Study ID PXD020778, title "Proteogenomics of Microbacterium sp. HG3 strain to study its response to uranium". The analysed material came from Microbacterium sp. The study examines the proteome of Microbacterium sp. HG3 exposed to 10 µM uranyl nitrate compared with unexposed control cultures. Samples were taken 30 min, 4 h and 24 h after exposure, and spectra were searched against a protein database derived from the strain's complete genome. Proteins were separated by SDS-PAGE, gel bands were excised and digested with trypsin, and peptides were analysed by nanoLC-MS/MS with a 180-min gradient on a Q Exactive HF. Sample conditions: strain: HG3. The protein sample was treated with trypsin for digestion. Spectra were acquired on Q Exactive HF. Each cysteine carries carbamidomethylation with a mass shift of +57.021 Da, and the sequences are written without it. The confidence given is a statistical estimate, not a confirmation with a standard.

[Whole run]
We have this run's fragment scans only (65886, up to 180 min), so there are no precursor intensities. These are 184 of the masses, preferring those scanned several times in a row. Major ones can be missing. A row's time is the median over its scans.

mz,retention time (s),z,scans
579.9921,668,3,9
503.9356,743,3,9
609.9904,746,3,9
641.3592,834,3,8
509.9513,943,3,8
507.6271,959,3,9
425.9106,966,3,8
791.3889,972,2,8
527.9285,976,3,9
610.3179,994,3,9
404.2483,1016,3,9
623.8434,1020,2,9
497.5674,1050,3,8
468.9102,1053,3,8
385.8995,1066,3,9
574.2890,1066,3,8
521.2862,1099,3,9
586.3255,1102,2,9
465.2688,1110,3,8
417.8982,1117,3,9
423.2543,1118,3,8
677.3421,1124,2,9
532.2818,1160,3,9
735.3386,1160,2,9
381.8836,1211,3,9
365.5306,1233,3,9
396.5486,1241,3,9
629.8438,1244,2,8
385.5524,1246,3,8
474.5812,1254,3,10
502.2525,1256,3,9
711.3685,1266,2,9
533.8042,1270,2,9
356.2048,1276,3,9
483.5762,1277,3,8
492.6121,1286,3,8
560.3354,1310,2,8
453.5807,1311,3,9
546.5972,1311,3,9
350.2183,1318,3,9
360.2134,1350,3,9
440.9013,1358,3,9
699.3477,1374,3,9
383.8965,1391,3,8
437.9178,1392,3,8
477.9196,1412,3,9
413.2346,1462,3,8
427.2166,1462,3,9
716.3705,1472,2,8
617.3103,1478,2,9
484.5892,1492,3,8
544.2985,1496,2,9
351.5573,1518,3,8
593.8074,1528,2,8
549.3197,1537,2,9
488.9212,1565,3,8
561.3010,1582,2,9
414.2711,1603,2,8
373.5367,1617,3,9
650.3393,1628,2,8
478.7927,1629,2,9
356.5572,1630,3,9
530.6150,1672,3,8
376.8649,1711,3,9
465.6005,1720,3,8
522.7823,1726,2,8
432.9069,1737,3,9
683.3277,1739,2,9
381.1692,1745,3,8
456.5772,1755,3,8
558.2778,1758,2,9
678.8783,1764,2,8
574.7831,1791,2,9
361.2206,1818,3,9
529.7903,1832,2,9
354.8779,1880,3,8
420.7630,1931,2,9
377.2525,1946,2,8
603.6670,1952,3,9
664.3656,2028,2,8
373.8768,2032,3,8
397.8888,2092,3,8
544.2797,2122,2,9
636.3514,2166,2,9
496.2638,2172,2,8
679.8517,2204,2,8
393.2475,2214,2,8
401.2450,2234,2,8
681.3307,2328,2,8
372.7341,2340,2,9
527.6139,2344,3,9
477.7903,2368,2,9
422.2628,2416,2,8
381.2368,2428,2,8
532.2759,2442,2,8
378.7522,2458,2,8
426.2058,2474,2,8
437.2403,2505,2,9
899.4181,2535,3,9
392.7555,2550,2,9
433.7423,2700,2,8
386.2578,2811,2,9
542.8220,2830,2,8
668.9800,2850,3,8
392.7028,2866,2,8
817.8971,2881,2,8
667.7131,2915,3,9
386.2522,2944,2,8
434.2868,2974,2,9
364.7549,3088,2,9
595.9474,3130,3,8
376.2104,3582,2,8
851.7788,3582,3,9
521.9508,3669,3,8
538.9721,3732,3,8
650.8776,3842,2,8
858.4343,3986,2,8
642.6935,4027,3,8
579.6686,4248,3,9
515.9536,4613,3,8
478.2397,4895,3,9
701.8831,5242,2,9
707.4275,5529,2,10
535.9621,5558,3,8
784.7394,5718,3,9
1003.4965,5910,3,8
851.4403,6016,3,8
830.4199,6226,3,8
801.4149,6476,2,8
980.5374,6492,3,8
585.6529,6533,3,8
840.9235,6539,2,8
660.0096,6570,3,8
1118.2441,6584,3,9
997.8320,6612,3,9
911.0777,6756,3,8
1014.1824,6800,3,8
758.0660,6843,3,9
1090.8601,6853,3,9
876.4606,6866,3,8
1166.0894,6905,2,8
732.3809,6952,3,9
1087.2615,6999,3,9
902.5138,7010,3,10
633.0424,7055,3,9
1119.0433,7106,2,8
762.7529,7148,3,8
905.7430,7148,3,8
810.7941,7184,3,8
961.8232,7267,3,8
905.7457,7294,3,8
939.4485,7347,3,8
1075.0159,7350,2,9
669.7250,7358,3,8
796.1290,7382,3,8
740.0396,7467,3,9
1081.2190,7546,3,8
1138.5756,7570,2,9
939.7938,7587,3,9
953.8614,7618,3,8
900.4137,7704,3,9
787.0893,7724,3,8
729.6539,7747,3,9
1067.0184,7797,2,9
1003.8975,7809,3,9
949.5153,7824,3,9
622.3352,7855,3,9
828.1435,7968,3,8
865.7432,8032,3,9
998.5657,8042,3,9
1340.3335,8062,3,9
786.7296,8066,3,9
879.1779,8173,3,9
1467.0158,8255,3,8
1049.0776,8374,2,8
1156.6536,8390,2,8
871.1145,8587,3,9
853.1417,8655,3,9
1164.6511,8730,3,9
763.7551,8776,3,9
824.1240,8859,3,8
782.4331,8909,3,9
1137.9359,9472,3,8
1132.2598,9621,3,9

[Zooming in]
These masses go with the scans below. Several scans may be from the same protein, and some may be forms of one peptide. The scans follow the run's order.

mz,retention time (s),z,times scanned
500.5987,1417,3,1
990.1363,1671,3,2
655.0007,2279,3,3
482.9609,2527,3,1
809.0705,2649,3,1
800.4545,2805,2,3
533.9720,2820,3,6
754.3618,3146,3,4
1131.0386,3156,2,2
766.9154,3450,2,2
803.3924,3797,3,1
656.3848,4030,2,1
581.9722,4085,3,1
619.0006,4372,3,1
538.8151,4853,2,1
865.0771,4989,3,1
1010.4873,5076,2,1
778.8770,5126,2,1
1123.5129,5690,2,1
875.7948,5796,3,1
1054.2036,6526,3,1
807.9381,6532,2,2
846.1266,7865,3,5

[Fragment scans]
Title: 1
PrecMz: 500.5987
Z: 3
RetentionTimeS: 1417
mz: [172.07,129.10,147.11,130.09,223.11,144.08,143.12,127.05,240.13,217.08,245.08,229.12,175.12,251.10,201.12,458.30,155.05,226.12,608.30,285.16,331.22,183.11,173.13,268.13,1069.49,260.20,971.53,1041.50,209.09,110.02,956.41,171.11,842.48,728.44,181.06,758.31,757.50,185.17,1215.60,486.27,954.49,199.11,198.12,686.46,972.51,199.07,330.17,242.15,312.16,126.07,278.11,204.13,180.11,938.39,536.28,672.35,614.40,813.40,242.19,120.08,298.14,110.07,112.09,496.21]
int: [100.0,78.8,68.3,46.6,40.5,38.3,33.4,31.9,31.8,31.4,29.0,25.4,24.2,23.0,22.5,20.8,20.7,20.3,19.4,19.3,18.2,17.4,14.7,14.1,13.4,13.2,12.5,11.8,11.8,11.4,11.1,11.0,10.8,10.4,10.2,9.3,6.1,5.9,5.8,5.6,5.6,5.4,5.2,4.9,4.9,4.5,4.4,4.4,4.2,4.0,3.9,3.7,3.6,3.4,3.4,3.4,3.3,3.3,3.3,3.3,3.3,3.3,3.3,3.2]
Peak identities: 112.09 [imm(R-NH3)], 175.12 [y1], 201.12 [a2], 229.12 [b2], 312.16 [b3-H2O], 330.17 [b3], 331.22 [y2], 536.28 [y9++], 672.35 [y5]
Candidates:
#1 LDTVLQASPEDRR | probable
Protein: Chromosome segregation protein SMC (smc, A0ACD4B1L5, Microbacterium maritypicum)

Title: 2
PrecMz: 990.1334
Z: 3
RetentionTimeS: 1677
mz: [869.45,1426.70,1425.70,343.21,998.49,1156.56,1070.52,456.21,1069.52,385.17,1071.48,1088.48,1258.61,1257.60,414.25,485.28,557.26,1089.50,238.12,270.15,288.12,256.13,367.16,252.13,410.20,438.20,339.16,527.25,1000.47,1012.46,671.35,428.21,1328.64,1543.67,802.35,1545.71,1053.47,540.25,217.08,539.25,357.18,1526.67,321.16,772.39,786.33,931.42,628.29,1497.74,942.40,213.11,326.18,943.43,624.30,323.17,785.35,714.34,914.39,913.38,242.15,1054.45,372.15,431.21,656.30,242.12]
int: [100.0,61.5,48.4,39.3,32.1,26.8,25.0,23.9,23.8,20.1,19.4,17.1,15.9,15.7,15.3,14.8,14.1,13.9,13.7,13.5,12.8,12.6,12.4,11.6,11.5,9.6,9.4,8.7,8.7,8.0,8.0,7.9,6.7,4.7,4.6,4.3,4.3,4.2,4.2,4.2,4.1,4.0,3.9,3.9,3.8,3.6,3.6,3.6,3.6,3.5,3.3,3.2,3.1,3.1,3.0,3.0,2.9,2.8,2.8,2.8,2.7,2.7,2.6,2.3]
Peak identities: 217.08 [internal SE], 238.12 [internal SAP-H2O], 252.13 [internal PAT-H2O], 256.13 [internal SAP], 270.15 [internal PAT], 288.12 [internal ASE], 326.18 [y3-NH3], 343.21 [y3], 357.18 [internal PATS], 372.15 [internal QNE], 385.17 [internal PASE], 414.25 [y4], 428.21 [internal PATSA], 431.21 [b4], 456.21 [internal PASEA], 485.28 [y5], 527.25 [internal PTGEAA], 557.26 [internal PATSAE], 656.30 [b6-NH3], 671.35 [y7], 772.39 [y8], 785.35 [b7-NH3], 802.35 [b7], 869.45 [y9], 913.38 [b8-NH3], 914.39 [b8-NH3 isotope], 998.49 [y10], 1069.52 [y11], 1070.52 [y11 isotope], 1088.48 [b10], 1156.56 [y12], 1257.60 [y13], 1258.61 [y13 isotope], 1328.64 [y14], 1425.70 [y15], 1426.70 [y15 isotope], 1526.67 [b15-NH3], 1543.67 [b15]
Candidates:
#1 LSETQNEQSAPASEAPATSAEPTGEAAPAR | secure

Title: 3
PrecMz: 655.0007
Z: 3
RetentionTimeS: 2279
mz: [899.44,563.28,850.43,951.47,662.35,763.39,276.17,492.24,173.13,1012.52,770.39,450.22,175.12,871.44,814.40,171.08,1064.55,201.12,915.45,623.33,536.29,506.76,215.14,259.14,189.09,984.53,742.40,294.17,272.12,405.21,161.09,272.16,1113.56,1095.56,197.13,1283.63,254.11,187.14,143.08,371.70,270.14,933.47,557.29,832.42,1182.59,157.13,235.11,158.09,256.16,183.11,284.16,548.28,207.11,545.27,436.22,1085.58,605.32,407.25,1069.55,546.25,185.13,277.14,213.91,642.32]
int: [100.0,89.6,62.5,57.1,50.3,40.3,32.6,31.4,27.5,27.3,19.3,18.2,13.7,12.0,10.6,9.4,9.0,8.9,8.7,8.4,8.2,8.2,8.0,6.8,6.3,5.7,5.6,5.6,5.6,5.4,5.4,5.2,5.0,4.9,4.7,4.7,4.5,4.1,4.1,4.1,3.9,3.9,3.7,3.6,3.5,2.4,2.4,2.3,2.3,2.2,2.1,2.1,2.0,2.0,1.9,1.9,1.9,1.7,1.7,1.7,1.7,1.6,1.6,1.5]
Peak identities: 158.09 [y1-NH3], 161.09 [internal TS-CO], 171.08 [internal TS-H2O], 173.13 [internal TV-CO], 175.12 [y1], 183.11 [internal TV-H2O], 187.14 [internal IT-CO], 189.09 [internal TS], 197.13 [internal IT-H2O], 201.12 [internal TV], 207.11 [internal SF-CO], 215.14 [internal IT], 235.11 [internal SF], 259.14 [y2-NH3], 276.17 [y2], 277.14 [b2-NH3], 294.17 [b2], 405.21 [y3], 407.25 [b3], 450.22 [b7++], 492.24 [y4], 506.76 [b8++], 536.29 [b4], 545.27 [y5-H2O], 546.25 [y5-NH3], 548.28 [b9-H2O++], 557.29 [b9++], 563.28 [y5], 605.32 [b5-H2O], 623.33 [b5], 642.32 [b11-H2O++], 662.35 [y6], 742.40 [a6], 763.39 [y7], 770.39 [b6], 832.42 [y8-H2O], 850.43 [y8], 871.44 [a7], 899.44 [b7], 933.47 [y9-H2O], 951.47 [y9], 984.53 [a8], 1012.52 [b8], 1064.55 [y10], 1085.58 [a9], 1095.56 [b9-H2O], 1113.56 [b9], 1182.59 [b10-H2O], 1283.63 [b11-H2O]
Candidates:
#1 HRLESFEITSTVASETR | secure

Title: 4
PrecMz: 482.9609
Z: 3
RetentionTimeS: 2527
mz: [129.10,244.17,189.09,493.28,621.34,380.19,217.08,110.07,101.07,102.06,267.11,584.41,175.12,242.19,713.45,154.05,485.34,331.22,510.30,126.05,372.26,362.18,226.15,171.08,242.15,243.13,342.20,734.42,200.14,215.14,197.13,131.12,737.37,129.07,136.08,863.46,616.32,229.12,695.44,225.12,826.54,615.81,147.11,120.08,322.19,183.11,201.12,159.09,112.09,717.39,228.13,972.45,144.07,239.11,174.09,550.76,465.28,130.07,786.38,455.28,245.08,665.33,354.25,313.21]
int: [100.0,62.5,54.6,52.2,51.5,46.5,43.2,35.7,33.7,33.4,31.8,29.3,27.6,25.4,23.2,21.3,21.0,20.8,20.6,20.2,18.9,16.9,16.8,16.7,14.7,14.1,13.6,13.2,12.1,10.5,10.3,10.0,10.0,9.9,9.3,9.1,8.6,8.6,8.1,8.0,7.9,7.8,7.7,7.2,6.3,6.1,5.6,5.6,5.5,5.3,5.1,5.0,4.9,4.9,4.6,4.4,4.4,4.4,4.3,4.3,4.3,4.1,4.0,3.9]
Peak identities: 101.07 [imm(Q)], 102.06 [imm(E)], 110.07 [imm(H)], 129.10 [y1-H2O], 147.11 [y1], 226.15 [y2-H2O], 239.11 [a2], 244.17 [y2], 267.11 [b2], 342.20 [internal LEV], 354.25 [y3-H2O], 362.18 [b3-H2O], 372.26 [y3], 380.19 [b3], 455.28 [internal LEVL], 465.28 [a4], 485.34 [y4], 493.28 [b4], 584.41 [y5], 621.34 [b5], 695.44 [y6-H2O], 713.45 [y6], 717.39 [b6-NH3], 734.42 [b6], 826.54 [y7], 863.46 [b7]
Candidates:
#1 HEILQLEVLKPK | secure
Protein: ABC transporter ATP-binding protein (sufC, A0A4Y4BCS2, Microbacterium maritypicum)

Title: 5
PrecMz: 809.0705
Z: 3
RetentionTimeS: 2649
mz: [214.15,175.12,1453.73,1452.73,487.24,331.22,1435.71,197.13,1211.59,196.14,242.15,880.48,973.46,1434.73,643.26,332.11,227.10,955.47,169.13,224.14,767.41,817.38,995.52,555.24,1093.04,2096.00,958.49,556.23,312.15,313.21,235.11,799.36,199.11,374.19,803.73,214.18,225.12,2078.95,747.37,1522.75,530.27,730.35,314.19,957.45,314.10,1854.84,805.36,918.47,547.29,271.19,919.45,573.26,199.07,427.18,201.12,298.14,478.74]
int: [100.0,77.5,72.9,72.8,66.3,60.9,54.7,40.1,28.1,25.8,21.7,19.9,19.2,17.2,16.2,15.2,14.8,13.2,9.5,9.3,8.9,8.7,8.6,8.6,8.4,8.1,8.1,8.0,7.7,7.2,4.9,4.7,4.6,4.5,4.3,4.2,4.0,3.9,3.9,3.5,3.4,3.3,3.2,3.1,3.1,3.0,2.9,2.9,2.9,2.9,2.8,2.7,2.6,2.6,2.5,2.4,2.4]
Peak identities: 175.12 [y1], 199.11 [internal PE-CO], 201.12 [internal IS], 214.15 [a2], 224.14 [b2-H2O], 225.12 [b2-NH3], 227.10 [internal PE], 242.15 [b2], 298.14 [internal PEA], 312.15 [b3-NH3], 314.19 [y2-NH3], 331.22 [y2], 332.11 [internal SED], 374.19 [y6++], 427.18 [internal PEAE], 487.24 [y8++], 530.27 [y4-NH3], 547.29 [y4], 555.24 [b5-H2O], 556.23 [b5-NH3], 643.26 [internal PEAETD], 730.35 [y6-NH3], 747.37 [y6], 918.47 [y16-NH3++], 955.47 [y8-H2O], 973.46 [y8], 1434.73 [b13-H2O], 1435.71 [b13-NH3], 1452.73 [b13], 1453.73 [b13 isotope]
Candidates:
#1 QISEDLGVRPEIDPEAETDRR | probable

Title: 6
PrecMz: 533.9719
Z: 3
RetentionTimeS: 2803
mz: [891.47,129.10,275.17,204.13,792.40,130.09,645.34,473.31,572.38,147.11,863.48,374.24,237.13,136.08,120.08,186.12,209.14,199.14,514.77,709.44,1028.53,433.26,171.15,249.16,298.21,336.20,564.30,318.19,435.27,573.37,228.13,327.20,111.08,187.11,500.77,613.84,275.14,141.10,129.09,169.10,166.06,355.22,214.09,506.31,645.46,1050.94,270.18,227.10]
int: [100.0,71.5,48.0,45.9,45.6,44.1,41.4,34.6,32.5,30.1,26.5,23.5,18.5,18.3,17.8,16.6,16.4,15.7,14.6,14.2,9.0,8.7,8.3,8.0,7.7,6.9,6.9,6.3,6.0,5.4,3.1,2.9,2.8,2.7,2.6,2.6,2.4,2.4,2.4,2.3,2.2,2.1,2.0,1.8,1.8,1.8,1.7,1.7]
Peak identities: 120.08 [imm(F)], 129.10 [y1-H2O], 130.09 [y1-NH3], 136.08 [imm(Y)], 147.11 [y1], 171.15 [internal VV-CO], 186.12 [y2-H2O], 187.11 [y2-NH3], 199.14 [internal VV], 204.13 [y2], 209.14 [internal VH-CO], 228.13 [internal VAG], 237.13 [internal VH], 249.16 [a2], 270.18 [internal VVA], 275.17 [y3], 298.21 [internal VVV], 327.20 [internal VVAG], 336.20 [internal VHV], 355.22 [y7++], 374.24 [y4], 433.26 [b3], 435.27 [internal VHVV], 473.31 [y5], 514.77 [b8++], 564.30 [b9++], 572.38 [y6], 613.84 [b10++], 645.34 [b5], 709.44 [y7], 792.40 [b6], 863.48 [a7], 891.47 [b7], 1028.53 [b8]
Candidates:
#1 YIRPDFVHVVVAGK | secure
Protein: ABC transporter ATP-binding protein (sufC, A0A4Y4BCS2, Microbacterium maritypicum)

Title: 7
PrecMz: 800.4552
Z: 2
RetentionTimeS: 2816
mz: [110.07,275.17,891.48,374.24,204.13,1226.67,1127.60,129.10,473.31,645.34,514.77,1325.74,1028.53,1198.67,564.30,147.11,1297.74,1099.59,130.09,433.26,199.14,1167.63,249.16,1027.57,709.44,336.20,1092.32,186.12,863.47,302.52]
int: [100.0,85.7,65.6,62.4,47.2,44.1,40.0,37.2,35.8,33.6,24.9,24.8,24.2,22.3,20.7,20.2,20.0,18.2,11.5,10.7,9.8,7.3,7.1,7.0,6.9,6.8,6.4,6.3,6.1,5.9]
Same neutral mass as scan 6, in a different charge state and at about the same time. The peaks in common include that scan's b8++, b9++, y1, y2, y3, y4, y5 and y7.
Peak identities: 110.07 [imm(H)], 129.10 [y1-H2O], 130.09 [y1-NH3], 147.11 [y1], 186.12 [y2-H2O], 199.14 [internal VV], 204.13 [y2], 249.16 [a2], 275.17 [y3], 336.20 [internal VHV], 374.24 [y4], 433.26 [b3], 473.31 [y5], 514.77 [b8++], 564.30 [b9++], 645.34 [b5], 709.44 [y7], 891.48 [b7], 1028.53 [b8], 1127.60 [b9], 1198.67 [a10], 1226.67 [b10], 1297.74 [a11], 1325.74 [b11]
Candidates:
#1 YIRPDFVHVVVAGK | secure
Protein: ABC transporter ATP-binding protein (sufC, A0A4Y4BCS2, Microbacterium maritypicum)

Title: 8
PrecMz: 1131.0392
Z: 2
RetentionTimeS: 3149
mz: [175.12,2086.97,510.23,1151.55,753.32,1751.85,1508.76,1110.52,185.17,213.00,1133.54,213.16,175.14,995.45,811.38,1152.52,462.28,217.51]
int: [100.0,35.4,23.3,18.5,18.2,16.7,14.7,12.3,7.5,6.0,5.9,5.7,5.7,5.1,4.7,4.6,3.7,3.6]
Peak identities: 175.12 [y1], 185.17 [a2], 213.16 [b2], 510.23 [y4], 753.32 [y6], 811.38 [b8], 995.45 [y8], 1133.54 [y9-H2O], 1151.55 [y9], 1508.76 [b14], 1751.85 [b16], 2086.97 [b19]
Candidates:
#1 IVEEGGPELADRLENEGYDR | probable
Protein: ABC transporter ATP-binding protein (sufC, A0A4Y4BCS2, Microbacterium maritypicum)

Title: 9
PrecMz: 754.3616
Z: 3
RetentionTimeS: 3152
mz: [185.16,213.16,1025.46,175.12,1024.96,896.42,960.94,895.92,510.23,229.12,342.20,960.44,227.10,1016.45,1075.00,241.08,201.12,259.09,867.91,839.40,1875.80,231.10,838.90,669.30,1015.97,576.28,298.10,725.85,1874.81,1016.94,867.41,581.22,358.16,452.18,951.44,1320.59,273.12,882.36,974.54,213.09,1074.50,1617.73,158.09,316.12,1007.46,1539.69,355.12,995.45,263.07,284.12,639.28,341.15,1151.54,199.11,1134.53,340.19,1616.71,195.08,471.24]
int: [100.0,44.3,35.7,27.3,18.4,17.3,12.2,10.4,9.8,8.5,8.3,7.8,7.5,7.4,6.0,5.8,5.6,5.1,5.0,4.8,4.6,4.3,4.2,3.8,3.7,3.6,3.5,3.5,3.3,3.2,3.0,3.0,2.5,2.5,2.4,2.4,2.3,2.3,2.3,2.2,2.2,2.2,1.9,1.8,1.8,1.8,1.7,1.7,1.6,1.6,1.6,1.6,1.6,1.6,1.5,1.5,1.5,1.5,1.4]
The same neutral mass as scan 8, in a different charge state and at about the same time. Recurring here: that scan's b2, y1, y4, y8 and y9.
Peak identities: 158.09 [y1-NH3], 175.12 [y1], 185.16 [a2], 199.11 [internal PE-CO], 201.12 [internal VE-CO], 213.16 [b2], 227.10 [internal PE], 229.12 [internal VE], 231.10 [internal EE-CO], 241.08 [internal EE-H2O], 259.09 [internal EE], 273.12 [y2-NH3], 284.12 [internal GPE], 298.10 [internal EEG-H2O], 316.12 [internal EEG], 340.19 [internal PEL], 341.15 [internal EGGP], 342.20 [b3], 358.16 [internal VEE], 471.24 [b4], 510.23 [y4], 576.28 [y9++], 639.28 [y5], 669.30 [y11++], 725.85 [y12++], 838.90 [y14++], 839.40 [y14++ isotope], 867.41 [y15++], 867.91 [b16-NH3++], 882.36 [y7], 895.92 [y16++], 896.42 [b17-NH3++], 951.44 [y17-H2O++], 960.44 [y17++], 960.94 [y17++ isotope], 995.45 [y8], 1015.97 [y18-H2O++], 1016.45 [y18-NH3++], 1024.96 [y18++], 1025.46 [y18++ isotope], 1074.50 [y19++], 1134.53 [y9-NH3], 1151.54 [y9], 1320.59 [y11-NH3]
Candidates:
#1 IVEEGGPELADRLENEGYDR | secure
Protein: ABC transporter ATP-binding protein (sufC, A0A4Y4BCS2, Microbacterium maritypicum)

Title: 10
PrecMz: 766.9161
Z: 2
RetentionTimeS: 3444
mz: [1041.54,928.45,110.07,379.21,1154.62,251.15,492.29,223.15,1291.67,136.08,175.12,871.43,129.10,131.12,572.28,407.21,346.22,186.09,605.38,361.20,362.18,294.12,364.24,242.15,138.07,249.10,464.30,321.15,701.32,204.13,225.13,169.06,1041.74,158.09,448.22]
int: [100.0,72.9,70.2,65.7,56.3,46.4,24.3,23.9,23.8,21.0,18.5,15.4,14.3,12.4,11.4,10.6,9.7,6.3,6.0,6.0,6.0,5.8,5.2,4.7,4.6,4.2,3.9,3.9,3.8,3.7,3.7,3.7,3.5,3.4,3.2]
Peak identities: 110.07 [imm(H)], 136.08 [imm(Y)], 158.09 [y1-NH3], 175.12 [y1], 223.15 [internal HL-CO], 242.15 [b2], 251.15 [internal HL], 321.15 [y2-NH3], 361.20 [b3-H2O], 362.18 [b3-NH3], 364.24 [internal HLL], 379.21 [b3], 464.30 [a4], 492.29 [b4], 572.28 [y4], 605.38 [b5], 701.32 [y5], 871.43 [y7], 928.45 [y8], 1041.54 [y9], 1154.62 [y10], 1291.67 [y11]
Candidates:
#1 LQHLLGGIEAYYR | secure

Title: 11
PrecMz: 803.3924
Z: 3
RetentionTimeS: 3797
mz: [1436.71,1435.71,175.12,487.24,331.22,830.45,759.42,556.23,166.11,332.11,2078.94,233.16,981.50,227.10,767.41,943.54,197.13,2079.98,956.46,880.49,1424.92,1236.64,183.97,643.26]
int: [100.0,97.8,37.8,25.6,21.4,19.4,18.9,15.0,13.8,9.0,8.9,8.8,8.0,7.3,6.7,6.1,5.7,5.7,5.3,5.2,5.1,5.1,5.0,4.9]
Compared with scan 5, this peptide measures about 17.03 Da lighter. The peaks in common include that scan's y1, y2 and y8++. Shifted by that mass: scan 5's b13 to 1435.71.
Peak identities: 166.11 [y2++], 175.12 [y1], 197.13 [a2], 227.10 [internal PE], 331.22 [y2], 332.11 [internal SED], 487.24 [y8++], 556.23 [b5], 643.26 [internal PEAETD], 981.50 [b9], 1435.71 [b13], 1436.71 [b13 isotope], 2079.98 [y18-NH3]
Candidates:
#1 [Gln->pyro-Glu]-QISEDLGVRPEIDPEAETDRR | probable

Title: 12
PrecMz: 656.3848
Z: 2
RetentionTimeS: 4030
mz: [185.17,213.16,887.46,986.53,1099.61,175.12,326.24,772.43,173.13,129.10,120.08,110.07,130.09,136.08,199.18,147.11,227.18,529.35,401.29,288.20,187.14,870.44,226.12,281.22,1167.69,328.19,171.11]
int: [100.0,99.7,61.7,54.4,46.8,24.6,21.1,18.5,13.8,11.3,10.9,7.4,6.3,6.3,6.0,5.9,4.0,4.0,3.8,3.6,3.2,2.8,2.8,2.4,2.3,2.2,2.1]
Peak identities: 175.12 [y1], 185.17 [a2], 199.18 [internal LL-CO], 213.16 [b2], 227.18 [internal LL], 288.20 [y2], 326.24 [b3], 328.19 [internal LVD], 401.29 [y3], 529.35 [y4], 772.43 [y6], 870.44 [y7-NH3], 887.46 [y7], 986.53 [y8], 1099.61 [y9]
Candidates:
#1 VLLVDDQQLIR | secure

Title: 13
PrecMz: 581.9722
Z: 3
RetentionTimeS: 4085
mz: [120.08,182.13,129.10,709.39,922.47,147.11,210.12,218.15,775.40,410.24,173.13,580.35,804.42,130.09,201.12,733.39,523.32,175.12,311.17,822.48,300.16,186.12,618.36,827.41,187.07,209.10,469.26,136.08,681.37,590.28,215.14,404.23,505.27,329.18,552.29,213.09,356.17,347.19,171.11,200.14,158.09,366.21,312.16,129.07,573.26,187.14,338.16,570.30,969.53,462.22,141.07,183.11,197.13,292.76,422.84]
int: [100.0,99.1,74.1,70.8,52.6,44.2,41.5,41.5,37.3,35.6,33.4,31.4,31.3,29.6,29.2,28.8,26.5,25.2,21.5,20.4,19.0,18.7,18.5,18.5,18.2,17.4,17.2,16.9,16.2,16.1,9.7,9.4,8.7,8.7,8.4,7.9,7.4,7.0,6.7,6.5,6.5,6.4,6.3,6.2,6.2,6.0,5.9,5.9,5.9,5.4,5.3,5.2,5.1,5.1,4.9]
Peak identities: 120.08 [imm(F)], 158.09 [y1-NH3], 175.12 [y1], 209.10 [b2], 300.16 [internal LAD], 338.16 [b3-H2O], 356.17 [b3], 404.23 [y3], 469.26 [b4], 505.27 [y4], 552.29 [b5-H2O], 570.30 [b5], 618.36 [y5], 733.39 [y6], 804.42 [y7], 827.41 [b7]
Candidates:
#1 HAFLTEQLADLTQTR | secure
Protein: Chromosome segregation protein SMC (smc, A0ACD4B1L5, Microbacterium maritypicum)

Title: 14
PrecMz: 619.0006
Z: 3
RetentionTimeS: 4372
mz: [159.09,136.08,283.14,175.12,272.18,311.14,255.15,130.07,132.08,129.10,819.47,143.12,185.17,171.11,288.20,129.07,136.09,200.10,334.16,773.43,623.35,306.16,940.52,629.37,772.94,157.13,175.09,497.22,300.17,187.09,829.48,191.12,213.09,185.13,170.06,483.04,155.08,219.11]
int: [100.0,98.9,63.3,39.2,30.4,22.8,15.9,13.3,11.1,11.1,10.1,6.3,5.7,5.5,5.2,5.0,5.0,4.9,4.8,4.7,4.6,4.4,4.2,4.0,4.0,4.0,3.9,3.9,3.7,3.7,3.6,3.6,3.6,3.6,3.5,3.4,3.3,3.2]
Peak identities: 129.07 [internal AG], 136.08 [imm(Y)], 157.13 [internal IA-CO], 159.09 [imm(W)], 175.12 [y1], 185.13 [internal IA], 272.18 [internal WI-CO], 283.14 [a2], 300.17 [internal WI], 306.16 [internal FW-CO], 311.14 [b2], 334.16 [internal FW], 497.22 [b3], 623.35 [y12++], 629.37 [y5-NH3], 772.94 [y14++], 773.43 [y14++ isotope]
Candidates:
#1 YFWIAGESGVVTTLRR | uncertain
Protein: Siderophore-interacting protein (PWF71_01910, A0AAJ5VC26, Microbacterium maritypicum), if the peptide is right

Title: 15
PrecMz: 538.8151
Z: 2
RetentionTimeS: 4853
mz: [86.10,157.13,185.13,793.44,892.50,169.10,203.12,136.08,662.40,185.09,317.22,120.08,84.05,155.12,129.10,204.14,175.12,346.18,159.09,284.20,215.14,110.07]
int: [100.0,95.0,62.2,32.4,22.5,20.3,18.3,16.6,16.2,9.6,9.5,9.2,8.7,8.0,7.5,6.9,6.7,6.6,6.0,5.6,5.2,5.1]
Peak identities: 86.10 [imm(L/I)], 129.10 [y1-H2O], 157.13 [a2], 185.13 [b2], 204.14 [y2], 215.14 [internal TL], 284.20 [b3], 317.22 [y3], 346.18 [internal MTL], 662.40 [y6], 793.44 [y7], 892.50 [y8]
Candidates:
#1 ALVMTLMLGK | secure
Protein: Di-and tripeptidase (MLI01_11880, A0A4Y4B8S7, Microbacterium maritypicum)

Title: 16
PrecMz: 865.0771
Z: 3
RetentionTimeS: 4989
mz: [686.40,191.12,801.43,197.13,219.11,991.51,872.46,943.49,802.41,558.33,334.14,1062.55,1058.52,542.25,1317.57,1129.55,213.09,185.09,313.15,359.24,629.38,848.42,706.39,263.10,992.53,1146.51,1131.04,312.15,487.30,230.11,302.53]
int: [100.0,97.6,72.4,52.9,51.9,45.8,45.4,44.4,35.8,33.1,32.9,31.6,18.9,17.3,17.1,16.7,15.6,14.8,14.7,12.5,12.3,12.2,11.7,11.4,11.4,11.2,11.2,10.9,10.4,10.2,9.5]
Peak identities: 185.09 [internal DP-CO], 191.12 [a2], 197.13 [internal PV], 213.09 [internal DP], 219.11 [b2], 263.10 [internal FD], 312.15 [internal DPV], 334.14 [b3], 359.24 [y3], 487.30 [y4], 558.33 [y5], 629.38 [y6], 686.40 [y7], 801.43 [y8], 872.46 [y9], 943.49 [y10], 1058.52 [y11], 1129.55 [y12]
Candidates:
#1 AFDPVYEGGRDWAADAADGAAQALR | secure
Protein: Amidohydrolase family protein (PWF71_17160, A0AAJ6AQK0, Microbacterium maritypicum)

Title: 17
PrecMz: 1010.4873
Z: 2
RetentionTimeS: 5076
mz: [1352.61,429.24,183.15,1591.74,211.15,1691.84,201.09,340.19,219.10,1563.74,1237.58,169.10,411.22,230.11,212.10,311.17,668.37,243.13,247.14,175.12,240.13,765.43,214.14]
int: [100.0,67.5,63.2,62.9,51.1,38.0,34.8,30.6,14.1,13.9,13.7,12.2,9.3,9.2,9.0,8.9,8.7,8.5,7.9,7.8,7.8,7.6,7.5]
Peak identities: 169.10 [internal PA], 183.15 [internal PI-CO], 201.09 [y2-H2O], 211.15 [internal PI], 219.10 [y2], 240.13 [internal PAA], 243.13 [b2], 340.19 [internal PIE], 411.22 [y4-H2O], 429.24 [y4], 668.37 [y7], 1237.58 [b10], 1352.61 [b11], 1563.74 [a14], 1591.74 [b14]
Candidates:
#1 LENEGYDRFLDPAAPIEA | probable
Protein: ABC transporter ATP-binding protein (sufC, A0A4Y4BCS2, Microbacterium maritypicum)

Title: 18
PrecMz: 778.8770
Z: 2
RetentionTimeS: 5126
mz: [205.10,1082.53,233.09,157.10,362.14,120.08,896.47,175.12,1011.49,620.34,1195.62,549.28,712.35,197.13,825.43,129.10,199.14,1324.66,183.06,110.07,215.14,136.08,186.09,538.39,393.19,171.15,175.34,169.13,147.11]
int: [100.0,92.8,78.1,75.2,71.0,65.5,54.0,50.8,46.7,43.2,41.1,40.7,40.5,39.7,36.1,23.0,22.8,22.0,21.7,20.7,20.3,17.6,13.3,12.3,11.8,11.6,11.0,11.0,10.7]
Peak identities: 129.10 [internal GV-CO], 136.08 [imm(Y)], 157.10 [internal GV], 175.12 [y1], 205.10 [a2], 233.09 [b2], 362.14 [b3], 393.19 [y3], 549.28 [y5], 712.35 [y6], 825.43 [y7], 896.47 [y8], 1011.49 [y9], 1082.53 [y10], 1195.62 [y11], 1324.66 [y12]
Candidates:
#1 TMEIADALYGVSMR | secure
Protein: Chromosome segregation protein SMC (smc, A0ACD4B1L5, Microbacterium maritypicum)

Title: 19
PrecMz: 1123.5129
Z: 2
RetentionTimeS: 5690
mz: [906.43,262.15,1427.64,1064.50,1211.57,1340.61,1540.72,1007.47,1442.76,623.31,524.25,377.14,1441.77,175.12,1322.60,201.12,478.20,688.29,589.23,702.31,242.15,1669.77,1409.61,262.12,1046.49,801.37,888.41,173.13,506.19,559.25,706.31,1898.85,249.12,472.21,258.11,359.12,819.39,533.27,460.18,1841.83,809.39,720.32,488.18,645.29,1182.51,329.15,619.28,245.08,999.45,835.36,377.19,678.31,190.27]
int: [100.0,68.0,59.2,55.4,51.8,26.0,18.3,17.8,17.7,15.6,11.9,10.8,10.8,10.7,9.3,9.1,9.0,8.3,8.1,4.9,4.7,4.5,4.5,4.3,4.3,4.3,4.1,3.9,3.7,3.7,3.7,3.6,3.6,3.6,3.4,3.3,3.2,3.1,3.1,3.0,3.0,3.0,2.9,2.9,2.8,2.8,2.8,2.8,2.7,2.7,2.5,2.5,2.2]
Peak identities: 173.13 [a2], 175.12 [y1], 201.12 [b2], 245.08 [internal DE], 249.12 [internal TF], 262.12 [internal FGG], 262.15 [y2], 359.12 [internal GGDE], 377.14 [internal FGGD], 524.25 [y4], 559.25 [b6-H2O], 623.31 [y5], 645.29 [internal PGEVFD], 678.31 [a7], 688.29 [b7-H2O], 706.31 [b7], 801.37 [b8-H2O], 809.39 [y7], 819.39 [b8], 888.41 [b9-H2O], 906.43 [b9], 1007.47 [y9], 1046.49 [y10-H2O], 1064.50 [y10], 1182.51 [b11], 1211.57 [y11], 1322.60 [b13-H2O], 1340.61 [b13], 1409.61 [y13-H2O], 1427.64 [y13], 1540.72 [y14], 1669.77 [y15], 1841.83 [y17], 1898.85 [y18]
Candidates:
#1 VTFGGDELSEFGTPGEVFDSR | secure
Protein: Siderophore-interacting protein (PWF71_01910, A0AAJ5VC26, Microbacterium maritypicum)

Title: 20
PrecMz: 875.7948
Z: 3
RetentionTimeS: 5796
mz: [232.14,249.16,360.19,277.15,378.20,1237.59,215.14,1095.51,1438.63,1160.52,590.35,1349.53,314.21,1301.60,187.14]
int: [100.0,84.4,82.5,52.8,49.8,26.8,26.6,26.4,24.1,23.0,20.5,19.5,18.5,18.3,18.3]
Peak identities: 187.14 [internal TL-CO], 215.14 [internal TL], 232.14 [y2], 249.16 [a2], 277.15 [b2], 360.19 [b3-H2O], 378.20 [b3], 590.35 [b5], 1237.59 [y13-CH4SO], 1301.60 [y13], 1438.63 [y14]
Candidates:
#1 LYTLVLGSQVLHAAGYGM[Oxidation]GLAFDGR | probable

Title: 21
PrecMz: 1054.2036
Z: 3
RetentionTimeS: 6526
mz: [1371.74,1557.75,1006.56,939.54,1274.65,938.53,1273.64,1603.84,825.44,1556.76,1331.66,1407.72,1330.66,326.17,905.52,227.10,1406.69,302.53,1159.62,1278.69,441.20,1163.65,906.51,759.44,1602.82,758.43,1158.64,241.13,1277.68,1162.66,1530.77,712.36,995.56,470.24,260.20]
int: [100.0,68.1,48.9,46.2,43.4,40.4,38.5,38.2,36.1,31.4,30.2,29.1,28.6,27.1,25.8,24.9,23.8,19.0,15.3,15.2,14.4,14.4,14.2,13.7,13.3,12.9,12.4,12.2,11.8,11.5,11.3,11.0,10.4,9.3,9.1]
Peak identities: none made
Candidates: no confident match
Part of the spectrum fits: TRPDLEIIGYDGPEPVEDGVTFAENALIK (3+), giving 260.20 [y2], 712.36 [b6], 825.44 [b7], 938.53 [b8], 995.56 [b9], 1006.56 [y9], 1273.64 [b11], 1277.68 [y12], 1330.66 [b12], 1556.76 [b14]

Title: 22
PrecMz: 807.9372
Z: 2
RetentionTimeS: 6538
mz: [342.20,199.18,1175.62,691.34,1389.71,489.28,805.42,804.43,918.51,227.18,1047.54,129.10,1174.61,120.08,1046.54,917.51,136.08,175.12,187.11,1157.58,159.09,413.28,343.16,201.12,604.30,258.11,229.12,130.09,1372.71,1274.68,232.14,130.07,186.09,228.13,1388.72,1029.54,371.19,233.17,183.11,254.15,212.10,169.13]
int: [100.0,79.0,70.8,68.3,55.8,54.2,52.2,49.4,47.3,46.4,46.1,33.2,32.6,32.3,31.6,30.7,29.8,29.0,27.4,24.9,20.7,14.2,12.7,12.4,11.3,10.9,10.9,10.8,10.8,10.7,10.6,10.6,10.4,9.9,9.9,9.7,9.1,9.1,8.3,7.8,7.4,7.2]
Peak identities: 175.12 [y1], 183.11 [internal LS-H2O], 199.18 [a2], 201.12 [internal LS], 227.18 [b2], 228.13 [internal VQ], 229.12 [internal LD], 232.14 [y2], 342.20 [b3], 343.16 [internal DVQ], 371.19 [internal QEL], 489.28 [y5], 604.30 [y6], 691.34 [y7], 804.43 [y8], 917.51 [y9], 1046.54 [y10], 1157.58 [y11-NH3], 1174.61 [y11], 1388.72 [y13]
Candidates:
#1 LLDVQELLSDSGLGR | secure
Protein: Chromosome segregation protein SMC (smc, A0ACD4B1L5, Microbacterium maritypicum)

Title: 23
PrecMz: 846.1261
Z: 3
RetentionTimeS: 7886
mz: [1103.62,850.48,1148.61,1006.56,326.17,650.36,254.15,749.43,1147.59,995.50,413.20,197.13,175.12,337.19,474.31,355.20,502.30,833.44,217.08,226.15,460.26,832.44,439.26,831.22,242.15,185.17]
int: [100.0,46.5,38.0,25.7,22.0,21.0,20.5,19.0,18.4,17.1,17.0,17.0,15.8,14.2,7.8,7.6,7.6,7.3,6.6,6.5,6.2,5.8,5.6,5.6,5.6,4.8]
Peak identities: 175.12 [y1], 197.13 [internal PV], 242.15 [b3], 254.15 [internal PGV], 326.17 [internal PVE], 355.20 [internal PGVT], 474.31 [a5], 502.30 [b5], 650.36 [y5], 749.43 [y6], 832.44 [b8], 833.44 [y7-NH3], 850.48 [y7], 995.50 [b9], 1006.56 [y9], 1103.62 [y10]
Candidates:
#1 AGLFLAMQYPVEIPGVTVTNFLR | probable
Protein: ABC transporter ATP-binding protein (sufC, A0A4Y4BCS2, Microbacterium maritypicum)

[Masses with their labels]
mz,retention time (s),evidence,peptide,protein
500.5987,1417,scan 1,LDTVLQASPEDRR,smc
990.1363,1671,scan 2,LSETQNEQSAPASEAPATSAEPTGEAAPAR,-
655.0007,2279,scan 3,HRLESFEITSTVASETR,-
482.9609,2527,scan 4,HEILQLEVLKPK,sufC
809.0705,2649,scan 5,QISEDLGVRPEIDPEAETDRR,-
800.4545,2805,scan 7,YIRPDFVHVVVAGK,sufC
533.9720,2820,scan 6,YIRPDFVHVVVAGK,sufC
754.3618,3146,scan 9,IVEEGGPELADRLENEGYDR,sufC
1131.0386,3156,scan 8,IVEEGGPELADRLENEGYDR,sufC
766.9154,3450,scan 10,LQHLLGGIEAYYR,-
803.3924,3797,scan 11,[Gln->pyro-Glu]-QISEDLGVRPEIDPEAETDRR,-
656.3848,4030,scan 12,VLLVDDQQLIR,-
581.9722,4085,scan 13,HAFLTEQLADLTQTR,smc
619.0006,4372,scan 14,YFWIAGESGVVTTLRR (only a guess),"Siderophore-interacting protein (A0AAJ5VC26), if the peptide is right"
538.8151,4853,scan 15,ALVMTLMLGK,Di-and tripeptidase (A0A4Y4B8S7)
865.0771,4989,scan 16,AFDPVYEGGRDWAADAADGAAQALR,Amidohydrolase family protein (A0AAJ6AQK0)
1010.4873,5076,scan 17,LENEGYDRFLDPAAPIEA,sufC
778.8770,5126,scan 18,TMEIADALYGVSMR,smc
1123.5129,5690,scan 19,VTFGGDELSEFGTPGEVFDSR,Siderophore-interacting protein (A0AAJ5VC26)
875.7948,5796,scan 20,LYTLVLGSQVLHAAGYGM[Oxidation]GLAFDGR,-
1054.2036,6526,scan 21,unknown,-
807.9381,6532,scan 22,LLDVQELLSDSGLGR,smc
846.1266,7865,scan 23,AGLFLAMQYPVEIPGVTVTNFLR,sufC

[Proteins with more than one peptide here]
- Scans 1, 13, 18 and 22: 4 peptides of Chromosome segregation protein SMC (smc, A0ACD4B1L5, Microbacterium maritypicum). These scans cover residues 121-135, 146-158, 997-1011 and 1149-1162 of its 1182 residues.
- Scans 4, 6, 7, 8, 9, 17 and 23: 5 peptides of ABC transporter ATP-binding protein (sufC, A0A4Y4BCS2, Microbacterium maritypicum). These scans cover residues 84-106, 156-167 and 213-256 of its 256 residues.